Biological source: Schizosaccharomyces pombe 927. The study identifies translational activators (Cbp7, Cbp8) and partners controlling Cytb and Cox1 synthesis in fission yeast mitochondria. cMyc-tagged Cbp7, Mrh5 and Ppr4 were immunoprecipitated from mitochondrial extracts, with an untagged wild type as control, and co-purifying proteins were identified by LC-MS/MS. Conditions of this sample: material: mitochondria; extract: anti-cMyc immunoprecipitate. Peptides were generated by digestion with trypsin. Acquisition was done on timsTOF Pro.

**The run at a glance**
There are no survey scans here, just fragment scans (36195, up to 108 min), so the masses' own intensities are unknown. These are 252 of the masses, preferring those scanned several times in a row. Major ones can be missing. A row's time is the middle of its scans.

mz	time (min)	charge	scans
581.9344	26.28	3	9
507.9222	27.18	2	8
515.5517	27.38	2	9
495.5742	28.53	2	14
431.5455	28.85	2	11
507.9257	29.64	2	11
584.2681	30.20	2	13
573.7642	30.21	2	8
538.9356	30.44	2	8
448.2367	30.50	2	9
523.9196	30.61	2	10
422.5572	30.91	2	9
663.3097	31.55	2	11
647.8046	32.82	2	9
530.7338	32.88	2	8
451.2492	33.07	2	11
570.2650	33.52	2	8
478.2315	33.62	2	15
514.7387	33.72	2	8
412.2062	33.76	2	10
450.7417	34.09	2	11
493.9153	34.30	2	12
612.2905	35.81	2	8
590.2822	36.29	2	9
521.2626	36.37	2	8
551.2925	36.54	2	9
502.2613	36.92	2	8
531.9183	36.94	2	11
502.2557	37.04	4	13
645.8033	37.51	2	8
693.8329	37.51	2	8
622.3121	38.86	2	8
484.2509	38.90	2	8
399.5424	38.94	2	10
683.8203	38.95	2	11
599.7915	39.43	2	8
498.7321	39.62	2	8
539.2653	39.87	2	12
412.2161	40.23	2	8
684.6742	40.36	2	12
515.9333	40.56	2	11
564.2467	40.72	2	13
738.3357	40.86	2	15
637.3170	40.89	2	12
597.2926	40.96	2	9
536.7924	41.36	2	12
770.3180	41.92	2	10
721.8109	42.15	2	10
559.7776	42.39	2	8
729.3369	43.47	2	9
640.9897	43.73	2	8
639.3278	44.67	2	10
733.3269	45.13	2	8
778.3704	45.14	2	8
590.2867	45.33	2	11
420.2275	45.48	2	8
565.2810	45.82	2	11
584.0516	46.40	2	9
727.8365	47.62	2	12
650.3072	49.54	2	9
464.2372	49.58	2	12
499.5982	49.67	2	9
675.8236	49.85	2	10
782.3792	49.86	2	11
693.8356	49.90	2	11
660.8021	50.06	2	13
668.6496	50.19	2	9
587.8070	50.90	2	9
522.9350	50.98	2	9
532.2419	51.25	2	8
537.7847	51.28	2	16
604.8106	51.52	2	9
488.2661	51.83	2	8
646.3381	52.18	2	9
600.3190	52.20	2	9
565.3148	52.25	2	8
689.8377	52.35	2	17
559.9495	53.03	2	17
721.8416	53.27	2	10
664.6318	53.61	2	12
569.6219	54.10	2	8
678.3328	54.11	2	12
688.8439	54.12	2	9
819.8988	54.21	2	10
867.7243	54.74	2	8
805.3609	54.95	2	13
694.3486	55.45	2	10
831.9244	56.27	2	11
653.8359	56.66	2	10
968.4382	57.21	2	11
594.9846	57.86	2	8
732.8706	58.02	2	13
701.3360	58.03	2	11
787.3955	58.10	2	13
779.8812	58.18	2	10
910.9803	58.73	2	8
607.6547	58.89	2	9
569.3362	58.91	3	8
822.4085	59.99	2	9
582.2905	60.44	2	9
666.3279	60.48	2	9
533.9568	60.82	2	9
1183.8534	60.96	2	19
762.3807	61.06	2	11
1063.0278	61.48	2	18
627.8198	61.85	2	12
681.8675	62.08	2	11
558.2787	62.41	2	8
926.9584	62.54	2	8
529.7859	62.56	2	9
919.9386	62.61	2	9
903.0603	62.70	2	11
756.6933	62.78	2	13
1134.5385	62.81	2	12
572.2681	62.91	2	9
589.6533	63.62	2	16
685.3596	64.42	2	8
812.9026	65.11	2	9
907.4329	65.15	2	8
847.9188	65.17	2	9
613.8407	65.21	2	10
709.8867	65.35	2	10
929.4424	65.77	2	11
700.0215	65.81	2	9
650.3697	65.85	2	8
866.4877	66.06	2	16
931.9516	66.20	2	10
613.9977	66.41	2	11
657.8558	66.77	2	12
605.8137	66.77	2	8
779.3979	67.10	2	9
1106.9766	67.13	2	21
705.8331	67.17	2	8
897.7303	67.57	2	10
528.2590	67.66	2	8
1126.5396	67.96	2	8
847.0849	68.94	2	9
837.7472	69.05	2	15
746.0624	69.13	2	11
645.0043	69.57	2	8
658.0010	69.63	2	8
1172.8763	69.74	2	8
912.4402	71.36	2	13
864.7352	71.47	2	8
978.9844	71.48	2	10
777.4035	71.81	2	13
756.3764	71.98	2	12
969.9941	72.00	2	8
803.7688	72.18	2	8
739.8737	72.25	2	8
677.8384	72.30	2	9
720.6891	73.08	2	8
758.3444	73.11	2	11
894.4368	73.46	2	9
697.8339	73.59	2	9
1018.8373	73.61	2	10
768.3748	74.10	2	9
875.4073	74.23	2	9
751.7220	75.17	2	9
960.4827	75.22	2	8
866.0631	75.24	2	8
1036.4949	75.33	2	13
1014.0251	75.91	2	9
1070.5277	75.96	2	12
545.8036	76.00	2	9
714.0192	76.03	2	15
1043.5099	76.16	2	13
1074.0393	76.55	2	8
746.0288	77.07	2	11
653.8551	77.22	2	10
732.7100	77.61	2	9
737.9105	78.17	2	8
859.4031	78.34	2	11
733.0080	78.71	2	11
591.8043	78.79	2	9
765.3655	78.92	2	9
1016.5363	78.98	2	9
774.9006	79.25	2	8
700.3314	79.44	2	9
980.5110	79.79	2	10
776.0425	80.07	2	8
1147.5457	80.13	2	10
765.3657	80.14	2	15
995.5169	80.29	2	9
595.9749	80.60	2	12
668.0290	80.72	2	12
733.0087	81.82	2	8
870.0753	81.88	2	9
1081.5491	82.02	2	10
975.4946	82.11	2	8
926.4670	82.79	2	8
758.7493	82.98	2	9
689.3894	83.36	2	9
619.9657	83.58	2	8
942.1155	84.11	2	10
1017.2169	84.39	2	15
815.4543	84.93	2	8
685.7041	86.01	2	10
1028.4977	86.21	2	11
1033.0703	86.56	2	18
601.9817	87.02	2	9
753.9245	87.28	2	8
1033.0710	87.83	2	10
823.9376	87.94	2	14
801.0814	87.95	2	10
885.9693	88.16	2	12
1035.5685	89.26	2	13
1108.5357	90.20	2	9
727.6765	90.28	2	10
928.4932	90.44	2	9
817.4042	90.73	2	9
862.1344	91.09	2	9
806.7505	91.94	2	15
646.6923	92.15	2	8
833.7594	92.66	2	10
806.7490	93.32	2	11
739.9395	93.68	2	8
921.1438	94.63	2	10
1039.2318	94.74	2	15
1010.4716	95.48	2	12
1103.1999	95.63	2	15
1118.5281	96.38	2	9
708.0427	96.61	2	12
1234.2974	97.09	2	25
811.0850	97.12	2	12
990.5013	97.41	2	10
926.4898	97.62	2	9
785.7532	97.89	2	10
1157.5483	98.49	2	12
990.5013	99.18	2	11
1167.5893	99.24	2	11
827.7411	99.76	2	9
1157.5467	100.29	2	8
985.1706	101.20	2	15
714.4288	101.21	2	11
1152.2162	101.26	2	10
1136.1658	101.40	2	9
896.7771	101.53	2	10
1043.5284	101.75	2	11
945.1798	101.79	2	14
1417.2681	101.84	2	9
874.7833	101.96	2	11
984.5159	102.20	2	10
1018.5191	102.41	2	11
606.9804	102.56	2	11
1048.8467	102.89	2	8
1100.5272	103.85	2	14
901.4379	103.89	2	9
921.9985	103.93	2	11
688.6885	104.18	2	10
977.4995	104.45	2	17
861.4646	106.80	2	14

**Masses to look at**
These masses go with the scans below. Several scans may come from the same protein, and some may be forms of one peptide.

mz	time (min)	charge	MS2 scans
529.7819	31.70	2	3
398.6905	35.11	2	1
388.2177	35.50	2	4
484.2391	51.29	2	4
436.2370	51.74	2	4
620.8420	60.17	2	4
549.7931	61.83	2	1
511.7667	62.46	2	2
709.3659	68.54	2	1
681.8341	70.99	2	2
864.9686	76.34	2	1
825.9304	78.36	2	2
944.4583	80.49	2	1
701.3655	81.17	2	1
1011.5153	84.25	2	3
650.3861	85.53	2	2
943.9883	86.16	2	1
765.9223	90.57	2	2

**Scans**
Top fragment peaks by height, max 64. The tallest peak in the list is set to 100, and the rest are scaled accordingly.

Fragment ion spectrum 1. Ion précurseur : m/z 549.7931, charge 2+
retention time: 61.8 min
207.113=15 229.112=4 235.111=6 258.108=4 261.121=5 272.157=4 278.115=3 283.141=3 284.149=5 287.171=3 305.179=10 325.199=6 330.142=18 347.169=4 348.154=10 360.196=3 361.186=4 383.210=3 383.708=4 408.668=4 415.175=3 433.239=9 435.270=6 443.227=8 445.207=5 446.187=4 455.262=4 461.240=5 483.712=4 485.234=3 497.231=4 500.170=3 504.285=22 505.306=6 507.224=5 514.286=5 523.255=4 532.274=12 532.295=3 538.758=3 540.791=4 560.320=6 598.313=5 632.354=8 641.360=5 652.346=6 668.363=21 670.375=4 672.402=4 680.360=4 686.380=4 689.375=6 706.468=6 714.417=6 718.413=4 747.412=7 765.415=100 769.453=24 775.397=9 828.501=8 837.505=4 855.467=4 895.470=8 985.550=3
Fragment assignments:
- a(2), 207.113
- b(2), 235.111
- y(3)-H2O, 287.171
- y(3), 305.179
- int. PYS, 348.154
- y(7) 2+, 383.210
- int. PYSI, 461.240
- y(5), 505.306
- int. PYSIA, 532.274
- p-H2O 2+, 540.791
- y(6), 668.363
- y(7)-H2O, 747.412
- y(7), 765.415
Rank 1: SFVPYSIASK (99%)
Protein: Calcium permeable stress-gated cation channel 1 (SPAC2G11.09, Q09809)

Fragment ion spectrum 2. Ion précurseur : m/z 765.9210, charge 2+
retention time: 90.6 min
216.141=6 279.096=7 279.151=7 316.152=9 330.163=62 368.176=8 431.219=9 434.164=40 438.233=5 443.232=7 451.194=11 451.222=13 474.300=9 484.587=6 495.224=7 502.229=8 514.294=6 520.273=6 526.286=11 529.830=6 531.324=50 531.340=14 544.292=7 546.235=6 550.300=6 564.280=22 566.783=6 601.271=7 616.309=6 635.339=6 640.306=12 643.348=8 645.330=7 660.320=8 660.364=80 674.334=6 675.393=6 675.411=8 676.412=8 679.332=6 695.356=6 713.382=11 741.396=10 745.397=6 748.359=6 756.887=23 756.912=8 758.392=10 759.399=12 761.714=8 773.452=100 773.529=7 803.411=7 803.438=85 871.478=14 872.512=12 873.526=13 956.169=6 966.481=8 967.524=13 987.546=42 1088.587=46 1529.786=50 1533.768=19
Fragment assignments:
- b(3), 330.163
- y(4), 474.300
- y(5)-NH3, 514.294
- b(5)-H2O, 526.286
- y(5), 531.324
- b(5), 544.292
- y(6)-NH3, 643.348
- y(6), 660.364
- p-H2O 2+, 756.912
- b(7), 758.392
- y(7), 773.452
- b(8), 871.478
- y(8), 872.512
- y(9), 987.546
- y(10), 1088.587
Rank 1: ITDLTDVLEGSIVR (99%)
Protein: Putative ATP-dependent RNA helicase C550.03c (SPCC550.03c, O59801)

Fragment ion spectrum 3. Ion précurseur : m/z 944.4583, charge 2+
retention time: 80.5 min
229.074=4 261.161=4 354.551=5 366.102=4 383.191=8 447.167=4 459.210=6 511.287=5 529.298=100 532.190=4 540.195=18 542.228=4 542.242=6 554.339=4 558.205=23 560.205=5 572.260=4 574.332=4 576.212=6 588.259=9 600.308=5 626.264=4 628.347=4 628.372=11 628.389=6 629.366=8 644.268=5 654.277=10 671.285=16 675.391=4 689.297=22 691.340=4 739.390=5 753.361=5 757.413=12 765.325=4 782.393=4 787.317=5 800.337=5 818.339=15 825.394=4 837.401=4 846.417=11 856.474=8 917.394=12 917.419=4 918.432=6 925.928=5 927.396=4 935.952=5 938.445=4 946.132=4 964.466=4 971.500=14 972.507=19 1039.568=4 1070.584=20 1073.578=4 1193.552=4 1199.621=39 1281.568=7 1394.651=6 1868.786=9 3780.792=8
Fragment assignments:
- int. EVPG, 383.191
- int. EDTI, 459.210
- y(5)-H2O, 511.287
- y(5), 529.298
- b(5)-H2O, 558.205
- b(5), 576.212
- y(11) 2+, 600.308
- y(6), 628.372
- b(6)-H2O, 671.285
- b(6), 689.297
- y(7)-H2O, 739.390
- y(7), 757.413
- b(7)-H2O, 800.337
- b(7), 818.339
- y(8), 856.474
- b(8), 917.419
- p-NH3 2+, 935.952
- y(9), 971.500
- y(10), 1070.584
- y(11), 1199.621
Rank 1: ETEDTIEVDVEVPGIDK (99%)
Protein: Heat shock protein homolog C338.06c (SPCC338.06c, O74984)

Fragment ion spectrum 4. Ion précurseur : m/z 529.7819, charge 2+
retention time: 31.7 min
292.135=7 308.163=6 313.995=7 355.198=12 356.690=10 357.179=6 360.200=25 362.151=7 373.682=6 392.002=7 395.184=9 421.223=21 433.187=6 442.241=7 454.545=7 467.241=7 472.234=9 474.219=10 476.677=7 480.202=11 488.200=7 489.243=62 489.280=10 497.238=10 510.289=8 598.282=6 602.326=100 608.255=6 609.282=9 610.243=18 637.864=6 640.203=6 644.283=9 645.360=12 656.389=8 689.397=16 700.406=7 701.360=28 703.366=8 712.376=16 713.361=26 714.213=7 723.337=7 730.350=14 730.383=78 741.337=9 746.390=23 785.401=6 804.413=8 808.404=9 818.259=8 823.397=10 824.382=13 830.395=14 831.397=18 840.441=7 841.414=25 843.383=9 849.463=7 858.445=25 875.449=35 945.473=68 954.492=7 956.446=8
Fragment assignments:
- y(6)-H2O 2+, 356.690
- y(6)-NH3 2+, 357.179
- y(3), 360.200
- y(4), 489.243
- y(5), 602.326
- y(6)-H2O, 712.376
- y(6)-NH3, 713.361
- y(6), 730.383
- y(7)-H2O, 840.441
- y(7)-NH3, 841.414
- y(7), 858.445
- y(8), 945.473
Rank 1: ISQQIENAR (99%)
Protein: Calcium permeable stress-gated cation channel 1 (SPAC2G11.09, Q09809)

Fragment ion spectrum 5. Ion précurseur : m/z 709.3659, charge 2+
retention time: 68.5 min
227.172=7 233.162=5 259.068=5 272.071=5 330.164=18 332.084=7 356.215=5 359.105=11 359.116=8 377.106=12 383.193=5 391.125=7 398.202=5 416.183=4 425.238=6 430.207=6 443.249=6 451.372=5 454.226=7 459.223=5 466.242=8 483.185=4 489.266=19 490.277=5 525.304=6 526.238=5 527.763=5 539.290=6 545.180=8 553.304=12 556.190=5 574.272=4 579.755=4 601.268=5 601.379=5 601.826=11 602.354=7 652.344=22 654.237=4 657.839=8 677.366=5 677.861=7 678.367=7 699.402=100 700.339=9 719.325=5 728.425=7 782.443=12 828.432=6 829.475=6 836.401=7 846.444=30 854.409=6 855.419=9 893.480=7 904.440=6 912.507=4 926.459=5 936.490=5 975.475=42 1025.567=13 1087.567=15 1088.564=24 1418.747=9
Fragment assignments:
- b(3), 330.164
- int. ILE, 356.215
- int. PIGD, 383.193
- b(4)-H2O, 425.238
- b(4), 443.249
- int. PIGDA, 454.226
- y(5), 489.266
- y(6), 602.354
- p-CH4SO 2+, 677.366
- y(7), 699.402
- b(6), 719.325
- y(8)-CH4SO, 782.443
- y(8)-H2O, 828.432
- y(8), 846.444
- y(9), 975.475
- y(10), 1088.564
Rank 1: TDILEM[Oxidation]PIGDAVK (99%)
Protein: Putative glycine--tRNA ligase (grs1, Q10179)

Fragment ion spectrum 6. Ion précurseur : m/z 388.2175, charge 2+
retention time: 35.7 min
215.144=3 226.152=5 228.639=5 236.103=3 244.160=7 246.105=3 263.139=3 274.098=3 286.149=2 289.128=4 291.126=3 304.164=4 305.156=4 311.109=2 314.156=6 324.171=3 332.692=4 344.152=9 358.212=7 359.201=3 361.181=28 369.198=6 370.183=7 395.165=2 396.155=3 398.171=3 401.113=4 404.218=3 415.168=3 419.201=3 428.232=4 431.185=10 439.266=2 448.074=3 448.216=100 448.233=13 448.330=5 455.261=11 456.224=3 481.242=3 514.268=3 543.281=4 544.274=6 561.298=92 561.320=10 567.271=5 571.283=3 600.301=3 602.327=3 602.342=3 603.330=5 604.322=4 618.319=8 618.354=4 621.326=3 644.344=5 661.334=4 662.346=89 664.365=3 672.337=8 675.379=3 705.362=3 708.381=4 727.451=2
Fragment assignments:
- y(2)-H2O, 286.149
- y(2), 304.164
- y(3)-NH3, 344.152
- y(3), 361.181
- y(4)-NH3, 431.185
- y(4), 448.216
- y(5)-H2O, 543.281
- y(5)-NH3, 544.274
- y(5), 561.298
- y(6)-H2O, 644.344
- y(6), 662.346
Rank 1: LTISGER (99%)
Protein: Heat shock protein homolog C338.06c (SPCC338.06c, O74984)

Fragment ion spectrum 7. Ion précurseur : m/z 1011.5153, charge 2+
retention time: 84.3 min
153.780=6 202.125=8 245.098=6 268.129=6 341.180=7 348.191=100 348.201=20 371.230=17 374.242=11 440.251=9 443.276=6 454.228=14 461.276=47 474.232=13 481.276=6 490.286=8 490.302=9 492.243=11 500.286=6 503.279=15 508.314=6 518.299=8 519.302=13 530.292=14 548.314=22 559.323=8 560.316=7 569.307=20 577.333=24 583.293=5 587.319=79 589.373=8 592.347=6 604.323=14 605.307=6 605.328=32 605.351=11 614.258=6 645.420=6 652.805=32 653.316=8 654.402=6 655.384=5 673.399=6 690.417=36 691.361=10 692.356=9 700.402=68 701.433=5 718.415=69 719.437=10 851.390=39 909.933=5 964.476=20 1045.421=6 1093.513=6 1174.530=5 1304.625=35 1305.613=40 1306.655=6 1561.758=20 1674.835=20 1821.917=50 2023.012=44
Fragment assignments:
- b(3), 348.191
- int. ISGL, 371.230
- y(3), 374.242
- int. LPNE, 454.228
- b(4), 461.276
- y(4), 503.279
- b(5)-H2O, 530.292
- b(5), 548.314
- a(6), 577.333
- b(6)-H2O, 587.319
- y(5), 604.323
- b(6), 605.328
- int. PNELC[Carbamidomethyl], 614.258
- y(11) 2+, 652.805
- a(7), 690.417
- y(6), 691.361
- b(7)-H2O, 700.402
- b(7), 718.415
- y(7), 851.390
- y(8), 964.476
- y(9), 1093.513
- y(11), 1304.625
- y(14), 1561.758
- y(15), 1674.835
- y(16), 1821.917
Rank 1: TVFISGLPNELC[Carbamidomethyl]STENLK (99%)
Protein: Calcium permeable stress-gated cation channel 1 (SPAC2G11.09, Q09809)

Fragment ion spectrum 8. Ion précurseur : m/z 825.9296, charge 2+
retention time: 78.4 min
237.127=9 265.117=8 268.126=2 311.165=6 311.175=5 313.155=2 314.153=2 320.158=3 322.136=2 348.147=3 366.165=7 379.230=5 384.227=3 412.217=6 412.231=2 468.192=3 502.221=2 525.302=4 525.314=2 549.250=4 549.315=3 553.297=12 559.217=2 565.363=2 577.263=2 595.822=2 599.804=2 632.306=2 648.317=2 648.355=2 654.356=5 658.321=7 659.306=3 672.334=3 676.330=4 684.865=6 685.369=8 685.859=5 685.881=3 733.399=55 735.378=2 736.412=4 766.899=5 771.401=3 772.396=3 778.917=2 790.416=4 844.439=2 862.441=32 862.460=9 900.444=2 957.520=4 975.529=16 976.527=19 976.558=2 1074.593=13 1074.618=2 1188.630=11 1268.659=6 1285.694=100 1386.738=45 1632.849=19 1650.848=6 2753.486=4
Fragment assignments:
- a(2), 237.127
- b(2), 265.117
- b(3), 366.165
- int. TPNV, 412.217
- y(5), 549.315
- int. PNVIE, 553.297
- b(5), 577.263
- b(6)-H2O, 658.321
- b(6)-NH3, 659.306
- b(6), 676.330
- y(13)-H2O 2+, 684.865
- y(13)-H2O 2+ iso1, 685.369
- y(7), 733.399
- y(14)-NH3 2+, 766.899
- b(7)-H2O, 771.401
- b(7)-NH3, 772.396
- y(8)-H2O, 844.439
- y(8), 862.441
- b(8)-H2O, 900.444
- y(9)-H2O, 957.520
- y(9), 975.529
- y(9) iso1, 976.527
- y(10), 1074.593
- y(11), 1188.630
- y(12)-NH3, 1268.659
- y(12), 1285.694
- y(13), 1386.738
- p, 1650.848
Rank 1: TYTPNVIEPSFGLGR (99%)
Protein: Putative glycine--tRNA ligase (grs1, Q10179)

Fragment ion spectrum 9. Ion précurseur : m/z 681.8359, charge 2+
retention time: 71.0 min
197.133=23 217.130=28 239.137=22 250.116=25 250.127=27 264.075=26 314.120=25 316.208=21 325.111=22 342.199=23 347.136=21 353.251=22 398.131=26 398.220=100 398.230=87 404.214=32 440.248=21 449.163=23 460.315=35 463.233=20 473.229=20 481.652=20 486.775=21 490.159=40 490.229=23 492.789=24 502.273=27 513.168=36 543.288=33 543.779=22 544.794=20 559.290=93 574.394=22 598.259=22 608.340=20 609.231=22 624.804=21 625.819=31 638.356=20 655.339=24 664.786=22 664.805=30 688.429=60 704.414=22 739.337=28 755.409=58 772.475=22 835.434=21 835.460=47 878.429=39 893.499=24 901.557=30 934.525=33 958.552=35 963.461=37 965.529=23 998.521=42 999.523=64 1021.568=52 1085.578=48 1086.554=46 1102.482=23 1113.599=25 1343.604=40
Fragment assignments:
- a(2), 250.116
- b(3)-H2O, 347.136
- y(4), 460.315
- y(9) 2+, 543.288
- y(10) 2+, 624.804
- y(6), 688.429
- y(7), 835.460
- y(8)-CH4SO, 934.525
- y(8), 998.521
Rank 1: NYSYM[Oxidation]DILLSK (90%)
Protein: Calcium permeable stress-gated cation channel 1 (SPAC2G11.09, Q09809)

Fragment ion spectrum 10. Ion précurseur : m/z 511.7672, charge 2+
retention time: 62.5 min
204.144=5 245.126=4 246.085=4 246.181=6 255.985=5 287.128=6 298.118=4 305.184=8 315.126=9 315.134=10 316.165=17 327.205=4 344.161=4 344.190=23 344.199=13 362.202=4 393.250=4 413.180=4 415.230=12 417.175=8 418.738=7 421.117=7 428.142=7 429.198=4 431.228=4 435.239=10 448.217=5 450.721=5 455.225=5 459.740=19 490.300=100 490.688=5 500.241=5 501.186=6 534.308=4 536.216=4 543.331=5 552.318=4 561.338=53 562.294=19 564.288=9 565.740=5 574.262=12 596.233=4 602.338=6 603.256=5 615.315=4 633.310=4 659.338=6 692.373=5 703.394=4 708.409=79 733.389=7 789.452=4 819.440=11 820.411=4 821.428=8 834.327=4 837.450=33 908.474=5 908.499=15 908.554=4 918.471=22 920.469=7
Fragment assignments:
- y(2), 246.181
- b(3), 315.126
- int. FAP, 316.165
- int. PFV, 344.199
- y(3), 393.250
- y(4), 490.300
- y(5), 561.338
- y(6), 708.409
- y(7)-H2O, 819.440
- y(7), 837.450
- y(8), 908.499
Rank 1: NAEFAPFVK (99%)
Protein: Putative glycine--tRNA ligase (grs1, Q10179)

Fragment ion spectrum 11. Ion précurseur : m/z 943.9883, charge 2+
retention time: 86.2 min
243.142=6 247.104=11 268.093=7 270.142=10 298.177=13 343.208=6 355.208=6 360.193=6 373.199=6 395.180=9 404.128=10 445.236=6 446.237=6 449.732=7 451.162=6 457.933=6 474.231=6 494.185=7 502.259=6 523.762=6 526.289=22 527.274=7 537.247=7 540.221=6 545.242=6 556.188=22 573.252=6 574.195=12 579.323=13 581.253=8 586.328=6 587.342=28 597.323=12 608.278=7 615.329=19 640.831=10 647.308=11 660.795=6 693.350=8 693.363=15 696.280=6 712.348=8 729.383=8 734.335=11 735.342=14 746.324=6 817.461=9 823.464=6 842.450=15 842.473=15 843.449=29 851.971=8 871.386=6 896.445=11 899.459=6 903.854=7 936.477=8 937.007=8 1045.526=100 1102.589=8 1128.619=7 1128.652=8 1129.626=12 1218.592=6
Fragment assignments:
- b(3)-H2O, 298.177
- b(4), 445.236
- b(5), 502.259
- a(6), 587.342
- b(6)-H2O, 597.323
- b(6), 615.329
- y(5), 647.308
- y(12) 2+, 693.363
- b(7)-NH3, 712.348
- b(7), 729.383
- y(6), 734.335
- b(8), 842.473
- y(9), 1045.526
Rank 1: TTIEGLNLPTLSSSYYK (90%)
Protein: Calcium permeable stress-gated cation channel 1 (SPAC2G11.09, Q09809)

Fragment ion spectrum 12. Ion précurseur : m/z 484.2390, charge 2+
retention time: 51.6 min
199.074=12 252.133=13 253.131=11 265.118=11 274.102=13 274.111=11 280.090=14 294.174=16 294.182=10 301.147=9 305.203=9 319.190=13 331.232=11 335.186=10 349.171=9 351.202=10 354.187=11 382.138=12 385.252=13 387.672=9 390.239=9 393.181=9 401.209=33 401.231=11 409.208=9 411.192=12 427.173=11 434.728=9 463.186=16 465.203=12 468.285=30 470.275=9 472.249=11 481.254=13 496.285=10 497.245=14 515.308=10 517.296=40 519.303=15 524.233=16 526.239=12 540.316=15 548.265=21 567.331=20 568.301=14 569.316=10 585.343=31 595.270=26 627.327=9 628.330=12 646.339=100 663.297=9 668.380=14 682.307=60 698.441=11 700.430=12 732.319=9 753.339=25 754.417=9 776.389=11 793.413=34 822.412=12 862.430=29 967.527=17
Fragment assignments:
- y(3), 331.232
- y(4)-NH3, 385.252
- int. FEDA, 463.186
- y(5), 517.296
- y(6)-H2O, 628.330
- y(6), 646.339
- b(7)-H2O, 732.319
- y(7)-NH3, 776.389
- y(7), 793.413
- y(8)-H2O, 862.430
Rank 1: SSFEDALAK (85%)
Protein: Putative glycine--tRNA ligase (grs1, Q10179)

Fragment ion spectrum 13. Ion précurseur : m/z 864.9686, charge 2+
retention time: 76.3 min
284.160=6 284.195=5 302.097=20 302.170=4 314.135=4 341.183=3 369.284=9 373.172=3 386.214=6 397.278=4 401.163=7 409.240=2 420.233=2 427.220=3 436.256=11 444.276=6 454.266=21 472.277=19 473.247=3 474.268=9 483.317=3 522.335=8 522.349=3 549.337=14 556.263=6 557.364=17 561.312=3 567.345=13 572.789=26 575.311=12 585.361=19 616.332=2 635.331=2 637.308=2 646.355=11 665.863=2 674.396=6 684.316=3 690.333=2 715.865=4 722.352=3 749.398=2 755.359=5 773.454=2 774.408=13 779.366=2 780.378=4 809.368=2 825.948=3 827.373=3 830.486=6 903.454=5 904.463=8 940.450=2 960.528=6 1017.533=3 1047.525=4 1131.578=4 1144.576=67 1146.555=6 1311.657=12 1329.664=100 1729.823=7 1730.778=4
Fragment assignments:
- int. IST-H2O, 284.160
- b(3), 284.195
- int. IST, 302.170
- y(3), 386.214
- b(5)-H2O, 454.266
- b(5), 472.277
- y(4), 473.247
- a(6), 557.364
- b(6)-H2O, 567.345
- y(10) 2+, 572.789
- b(6), 585.361
- y(6), 749.398
- y(9), 1047.525
- y(10), 1144.576
Rank 1: LGISTLPPSNYLSPNR (90%)
Protein: Calcium permeable stress-gated cation channel 1 (SPAC2G11.09, Q09809)
Likely co-fragmented peptide: DGEVPTDLEQATGLER, 2+, precursor 865.41. Ions: b(3) 302.097, y(4) 474.268, y(5) 575.311, y(6) 646.355, y(7) 774.408, b(8) 827.373, y(8) 903.454, y(12) 1329.664

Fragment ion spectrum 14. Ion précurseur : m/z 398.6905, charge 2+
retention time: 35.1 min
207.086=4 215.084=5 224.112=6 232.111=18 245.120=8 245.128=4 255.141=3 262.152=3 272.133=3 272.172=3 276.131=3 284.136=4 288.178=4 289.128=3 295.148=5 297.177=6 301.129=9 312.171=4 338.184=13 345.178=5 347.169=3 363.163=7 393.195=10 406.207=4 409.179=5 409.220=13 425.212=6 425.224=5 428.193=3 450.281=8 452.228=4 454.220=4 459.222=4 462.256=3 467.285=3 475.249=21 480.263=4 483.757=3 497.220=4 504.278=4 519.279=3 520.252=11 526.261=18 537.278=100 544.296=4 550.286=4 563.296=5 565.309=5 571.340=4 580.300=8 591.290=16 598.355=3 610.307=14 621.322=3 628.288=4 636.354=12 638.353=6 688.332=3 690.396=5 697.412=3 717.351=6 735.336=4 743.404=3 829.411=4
Fragment assignments:
- a(2), 232.111
- y(2)-NH3, 245.128
- y(2), 262.152
- a(3), 289.128
- y(3), 409.220
- y(4), 480.263
- y(5)-NH3, 520.252
- y(5), 537.278
- y(6), 636.354
Rank 1: C[Carbamidomethyl]VGAFSR (99%)
Protein: Heat shock protein homolog C338.06c (SPCC338.06c, O74984)

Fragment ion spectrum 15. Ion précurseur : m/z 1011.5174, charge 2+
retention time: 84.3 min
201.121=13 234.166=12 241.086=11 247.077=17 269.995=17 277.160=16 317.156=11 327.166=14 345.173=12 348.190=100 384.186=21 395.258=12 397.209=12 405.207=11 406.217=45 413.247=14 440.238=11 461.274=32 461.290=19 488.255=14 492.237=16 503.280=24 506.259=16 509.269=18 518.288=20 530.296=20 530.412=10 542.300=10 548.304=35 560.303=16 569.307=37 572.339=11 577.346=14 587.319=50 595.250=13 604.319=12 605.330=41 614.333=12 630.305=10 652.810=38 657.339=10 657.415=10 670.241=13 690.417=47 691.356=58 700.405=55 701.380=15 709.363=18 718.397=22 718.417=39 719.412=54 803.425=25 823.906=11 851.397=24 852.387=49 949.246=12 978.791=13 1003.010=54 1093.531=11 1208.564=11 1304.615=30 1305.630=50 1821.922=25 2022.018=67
Same precursor as scan 7 and at about the same time. Shared peaks include scan 7's y(4), y(5), y(6), y(7), y(9), y(11), y(11) 2+ and y(16).
Fragment assignments:
- b(2), 201.121
- b(3), 348.190
- b(4), 461.274
- y(4), 503.280
- b(5)-H2O, 530.296
- b(5), 548.304
- b(6)-H2O, 587.319
- y(5), 604.319
- b(6), 605.330
- y(11) 2+, 652.810
- a(7), 690.417
- y(6), 691.356
- b(7)-H2O, 700.405
- y(12) 2+, 709.363
- b(7), 718.417
- y(7), 851.397
- p-NH3 2+, 1003.010
- y(9), 1093.531
- y(11), 1304.615
- y(16), 1821.922
- p, 2022.018
Rank 1: TVFISGLPNELC[Carbamidomethyl]STENLK (99%)
Protein: Calcium permeable stress-gated cation channel 1 (SPAC2G11.09, Q09809)

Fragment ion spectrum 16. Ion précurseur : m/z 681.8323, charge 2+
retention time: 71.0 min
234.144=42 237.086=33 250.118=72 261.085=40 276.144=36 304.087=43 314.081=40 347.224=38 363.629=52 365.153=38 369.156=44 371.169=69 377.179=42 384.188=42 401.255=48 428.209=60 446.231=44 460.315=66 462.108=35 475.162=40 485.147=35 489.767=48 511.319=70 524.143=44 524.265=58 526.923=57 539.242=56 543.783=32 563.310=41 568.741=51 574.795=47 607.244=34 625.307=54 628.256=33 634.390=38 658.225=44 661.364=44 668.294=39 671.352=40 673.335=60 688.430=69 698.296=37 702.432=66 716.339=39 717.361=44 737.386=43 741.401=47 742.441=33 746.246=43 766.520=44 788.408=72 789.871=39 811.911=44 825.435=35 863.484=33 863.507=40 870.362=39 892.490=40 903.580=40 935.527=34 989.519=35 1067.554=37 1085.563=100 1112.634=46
Fragment assignments:
- y(2), 234.144
- a(2), 250.118
- b(2)-NH3, 261.085
- y(3), 347.224
- b(3), 365.153
- y(4), 460.315
- b(5)-NH3, 658.225
- p-NH3 2+, 673.335
- y(6), 688.430
- y(9)-H2O, 1067.554
- y(9), 1085.563
Rank 1: NYSYM[Oxidation]DILLSK (99%)
Protein: Calcium permeable stress-gated cation channel 1 (SPAC2G11.09, Q09809)

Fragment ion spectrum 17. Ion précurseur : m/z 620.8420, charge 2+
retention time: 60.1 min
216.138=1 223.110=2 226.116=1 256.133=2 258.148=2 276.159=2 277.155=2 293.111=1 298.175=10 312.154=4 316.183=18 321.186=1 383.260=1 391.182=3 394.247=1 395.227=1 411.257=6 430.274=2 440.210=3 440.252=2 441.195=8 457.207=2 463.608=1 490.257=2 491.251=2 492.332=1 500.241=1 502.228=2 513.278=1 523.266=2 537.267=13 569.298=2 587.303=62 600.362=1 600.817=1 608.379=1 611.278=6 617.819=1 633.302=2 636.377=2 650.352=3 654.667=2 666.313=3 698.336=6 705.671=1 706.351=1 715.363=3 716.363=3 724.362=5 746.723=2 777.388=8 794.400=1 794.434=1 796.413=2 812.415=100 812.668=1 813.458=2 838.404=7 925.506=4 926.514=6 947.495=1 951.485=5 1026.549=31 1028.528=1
Fragment assignments:
- y(2)-H2O, 258.148
- y(2), 276.159
- b(3)-H2O, 298.175
- int. PVD, 312.154
- b(3), 316.183
- y(3), 391.182
- b(4)-H2O, 411.257
- int. TLPQ, 440.252
- int. PVDE, 441.195
- y(4), 490.257
- int. PQPVD, 537.267
- y(5)-H2O, 569.298
- y(5), 587.303
- b(6)-H2O, 636.377
- int. PQPVDE, 666.313
- y(6)-NH3, 698.336
- y(6), 715.363
- y(7)-H2O, 794.400
- y(7), 812.415
- y(8), 925.506
- y(9), 1026.549
Rank 1: TITLPQPVDEK (99%)
Protein: Heat shock protein homolog C338.06c (SPCC338.06c, O74984)

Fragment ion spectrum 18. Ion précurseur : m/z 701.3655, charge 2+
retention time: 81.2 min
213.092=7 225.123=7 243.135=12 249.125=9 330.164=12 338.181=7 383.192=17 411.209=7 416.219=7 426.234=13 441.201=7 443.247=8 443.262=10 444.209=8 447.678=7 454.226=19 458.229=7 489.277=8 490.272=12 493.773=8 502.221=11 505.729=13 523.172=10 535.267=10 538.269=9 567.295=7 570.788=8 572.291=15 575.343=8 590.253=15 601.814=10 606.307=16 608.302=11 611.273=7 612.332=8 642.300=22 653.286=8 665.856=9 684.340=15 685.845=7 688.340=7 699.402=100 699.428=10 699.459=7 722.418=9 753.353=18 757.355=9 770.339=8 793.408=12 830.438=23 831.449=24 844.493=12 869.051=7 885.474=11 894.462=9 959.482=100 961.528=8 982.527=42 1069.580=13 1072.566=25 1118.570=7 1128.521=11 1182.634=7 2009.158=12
Relative to scan 5, this peptide measures about 16.00 Da lighter. Shared peaks include that scan's b(3), b(4) and y(7). Shifted by that mass: scan 5's y(8) to 830.438, y(9) to 959.482, y(10) to 1072.566.
Fragment assignments:
- b(3), 330.164
- int. PIGD, 383.192
- b(4), 443.247
- int. PIGDA, 454.226
- b(5), 572.291
- y(7), 699.402
- y(8), 830.438
- y(9), 959.482
- y(10), 1072.566
Rank 1: TDILEMPIGDAVK (90%)
Protein: Putative glycine--tRNA ligase (grs1, Q10179)

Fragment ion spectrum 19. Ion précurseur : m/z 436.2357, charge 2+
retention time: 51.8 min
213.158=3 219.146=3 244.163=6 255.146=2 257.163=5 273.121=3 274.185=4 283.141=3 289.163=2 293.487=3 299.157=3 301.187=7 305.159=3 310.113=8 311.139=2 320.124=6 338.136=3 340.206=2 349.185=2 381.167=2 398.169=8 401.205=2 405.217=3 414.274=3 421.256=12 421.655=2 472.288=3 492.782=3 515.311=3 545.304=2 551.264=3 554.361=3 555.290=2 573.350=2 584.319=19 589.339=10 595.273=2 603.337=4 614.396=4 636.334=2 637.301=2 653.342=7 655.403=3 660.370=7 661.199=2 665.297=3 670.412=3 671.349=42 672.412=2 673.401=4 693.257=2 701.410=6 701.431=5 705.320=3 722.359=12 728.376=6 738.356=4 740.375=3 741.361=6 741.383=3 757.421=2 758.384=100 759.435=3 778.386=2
Fragment assignments:
- y(2)-NH3, 257.163
- y(2), 274.185
- int. YF-CO, 283.141
- int. YF, 311.139
- int. SSY-H2O, 320.124
- int. SSY, 338.136
- int. SYF, 398.169
- y(3), 421.256
- y(4), 584.319
- y(5)-H2O, 653.342
- y(5), 671.349
- y(6)-H2O, 740.375
- y(6)-NH3, 741.361
- y(6), 758.384
Rank 1: LSSYFVR (99%)
Protein: Calcium permeable stress-gated cation channel 1 (SPAC2G11.09, Q09809)

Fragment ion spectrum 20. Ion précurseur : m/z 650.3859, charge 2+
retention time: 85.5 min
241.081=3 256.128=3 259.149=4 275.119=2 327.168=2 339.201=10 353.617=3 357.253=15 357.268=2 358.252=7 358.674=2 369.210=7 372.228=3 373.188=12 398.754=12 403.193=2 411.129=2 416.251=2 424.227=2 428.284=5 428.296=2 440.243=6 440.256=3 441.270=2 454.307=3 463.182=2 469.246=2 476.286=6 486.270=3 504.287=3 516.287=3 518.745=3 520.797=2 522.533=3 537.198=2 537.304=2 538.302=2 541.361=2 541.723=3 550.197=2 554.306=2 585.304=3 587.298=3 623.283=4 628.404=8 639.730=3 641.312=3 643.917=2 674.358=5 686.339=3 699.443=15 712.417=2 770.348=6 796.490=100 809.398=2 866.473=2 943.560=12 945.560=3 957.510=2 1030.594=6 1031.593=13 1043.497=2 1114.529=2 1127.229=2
Fragment assignments:
- int. PAS, 256.128
- b(4)-H2O, 339.201
- y(3), 357.253
- y(8) 2+, 398.754
- y(4), 428.284
- a(5), 476.286
- b(5)-H2O, 486.270
- b(5), 504.287
- int. PASIAP, 537.304
- y(5), 541.361
- y(6), 628.404
- y(7), 699.443
- y(8), 796.490
- y(9), 943.560
- y(10), 1030.594
Rank 1: GVLSFPASIAPIK (99%)
Protein: Putative glycine--tRNA ligase (grs1, Q10179)

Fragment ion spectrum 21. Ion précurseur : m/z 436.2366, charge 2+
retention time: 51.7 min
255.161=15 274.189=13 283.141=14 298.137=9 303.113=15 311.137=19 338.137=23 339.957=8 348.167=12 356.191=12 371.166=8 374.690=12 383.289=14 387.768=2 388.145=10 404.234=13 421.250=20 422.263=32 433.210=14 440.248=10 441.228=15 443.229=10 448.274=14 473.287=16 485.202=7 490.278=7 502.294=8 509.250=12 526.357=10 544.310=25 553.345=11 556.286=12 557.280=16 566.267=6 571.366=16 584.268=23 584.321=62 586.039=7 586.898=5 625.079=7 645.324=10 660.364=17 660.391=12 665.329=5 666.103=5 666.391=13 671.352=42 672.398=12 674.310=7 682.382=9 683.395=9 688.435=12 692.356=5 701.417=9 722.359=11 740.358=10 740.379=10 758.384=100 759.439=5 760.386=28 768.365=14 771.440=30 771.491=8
The same precursor as scan 19 and at about the same time. Shared peaks include that scan's y(2), y(3), y(4), y(5) and y(6).
Fragment assignments:
- y(2), 274.189
- int. SSY, 338.137
- y(3)-NH3, 404.234
- y(3), 421.250
- b(4)-H2O, 433.210
- int. SSYF, 485.202
- y(4), 584.321
- y(5), 671.352
- y(6)-H2O, 740.379
- y(6), 758.384
Rank 1: LSSYFVR (99%)
Protein: Calcium permeable stress-gated cation channel 1 (SPAC2G11.09, Q09809)

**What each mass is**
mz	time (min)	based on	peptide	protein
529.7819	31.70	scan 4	ISQQIENAR	SPAC2G11.09
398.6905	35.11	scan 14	C[Carbamidomethyl]VGAFSR	SPCC338.06c
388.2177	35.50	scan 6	LTISGER	SPCC338.06c
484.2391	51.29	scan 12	SSFEDALAK	grs1
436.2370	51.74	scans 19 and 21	LSSYFVR	SPAC2G11.09
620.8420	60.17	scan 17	TITLPQPVDEK	SPCC338.06c
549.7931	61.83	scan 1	SFVPYSIASK	SPAC2G11.09
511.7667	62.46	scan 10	NAEFAPFVK	grs1
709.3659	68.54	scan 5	TDILEM[Oxidation]PIGDAVK	grs1
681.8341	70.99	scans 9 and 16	NYSYM[Oxidation]DILLSK	SPAC2G11.09
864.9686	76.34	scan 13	LGISTLPPSNYLSPNR	SPAC2G11.09
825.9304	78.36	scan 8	TYTPNVIEPSFGLGR	grs1
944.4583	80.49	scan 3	ETEDTIEVDVEVPGIDK	SPCC338.06c
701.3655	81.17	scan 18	TDILEMPIGDAVK	grs1
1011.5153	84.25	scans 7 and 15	TVFISGLPNELC[Carbamidomethyl]STENLK	SPAC2G11.09
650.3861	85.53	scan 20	GVLSFPASIAPIK	grs1
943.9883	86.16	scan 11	TTIEGLNLPTLSSSYYK	SPAC2G11.09
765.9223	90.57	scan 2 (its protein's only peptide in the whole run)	ITDLTDVLEGSIVR	SPCC550.03c (rests on one peptide)

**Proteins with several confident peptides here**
- Scans 1, 4, 7, 9, 11, 13, 15, 16, 19 and 21: 7 peptides of Calcium permeable stress-gated cation channel 1 (SPAC2G11.09, Q09809). These scans cover residues 54-70, 237-254, 273-283, 305-320, 369-377, 601-607 and 609-618 of its 793 residues.
- Scans 3, 6, 14 and 17: 4 peptides of Heat shock protein homolog C338.06c (SPCC338.06c, O74984). These scans cover residues 40-56, 68-74 and 92-109 of its 139 residues.
- Scans 5, 8, 10, 12, 18 and 20: 5 peptides of Putative glycine--tRNA ligase (grs1, Q10179). These scans cover residues 308-320, 492-506, 526-538, 547-555 and 635-643 of its 652 residues.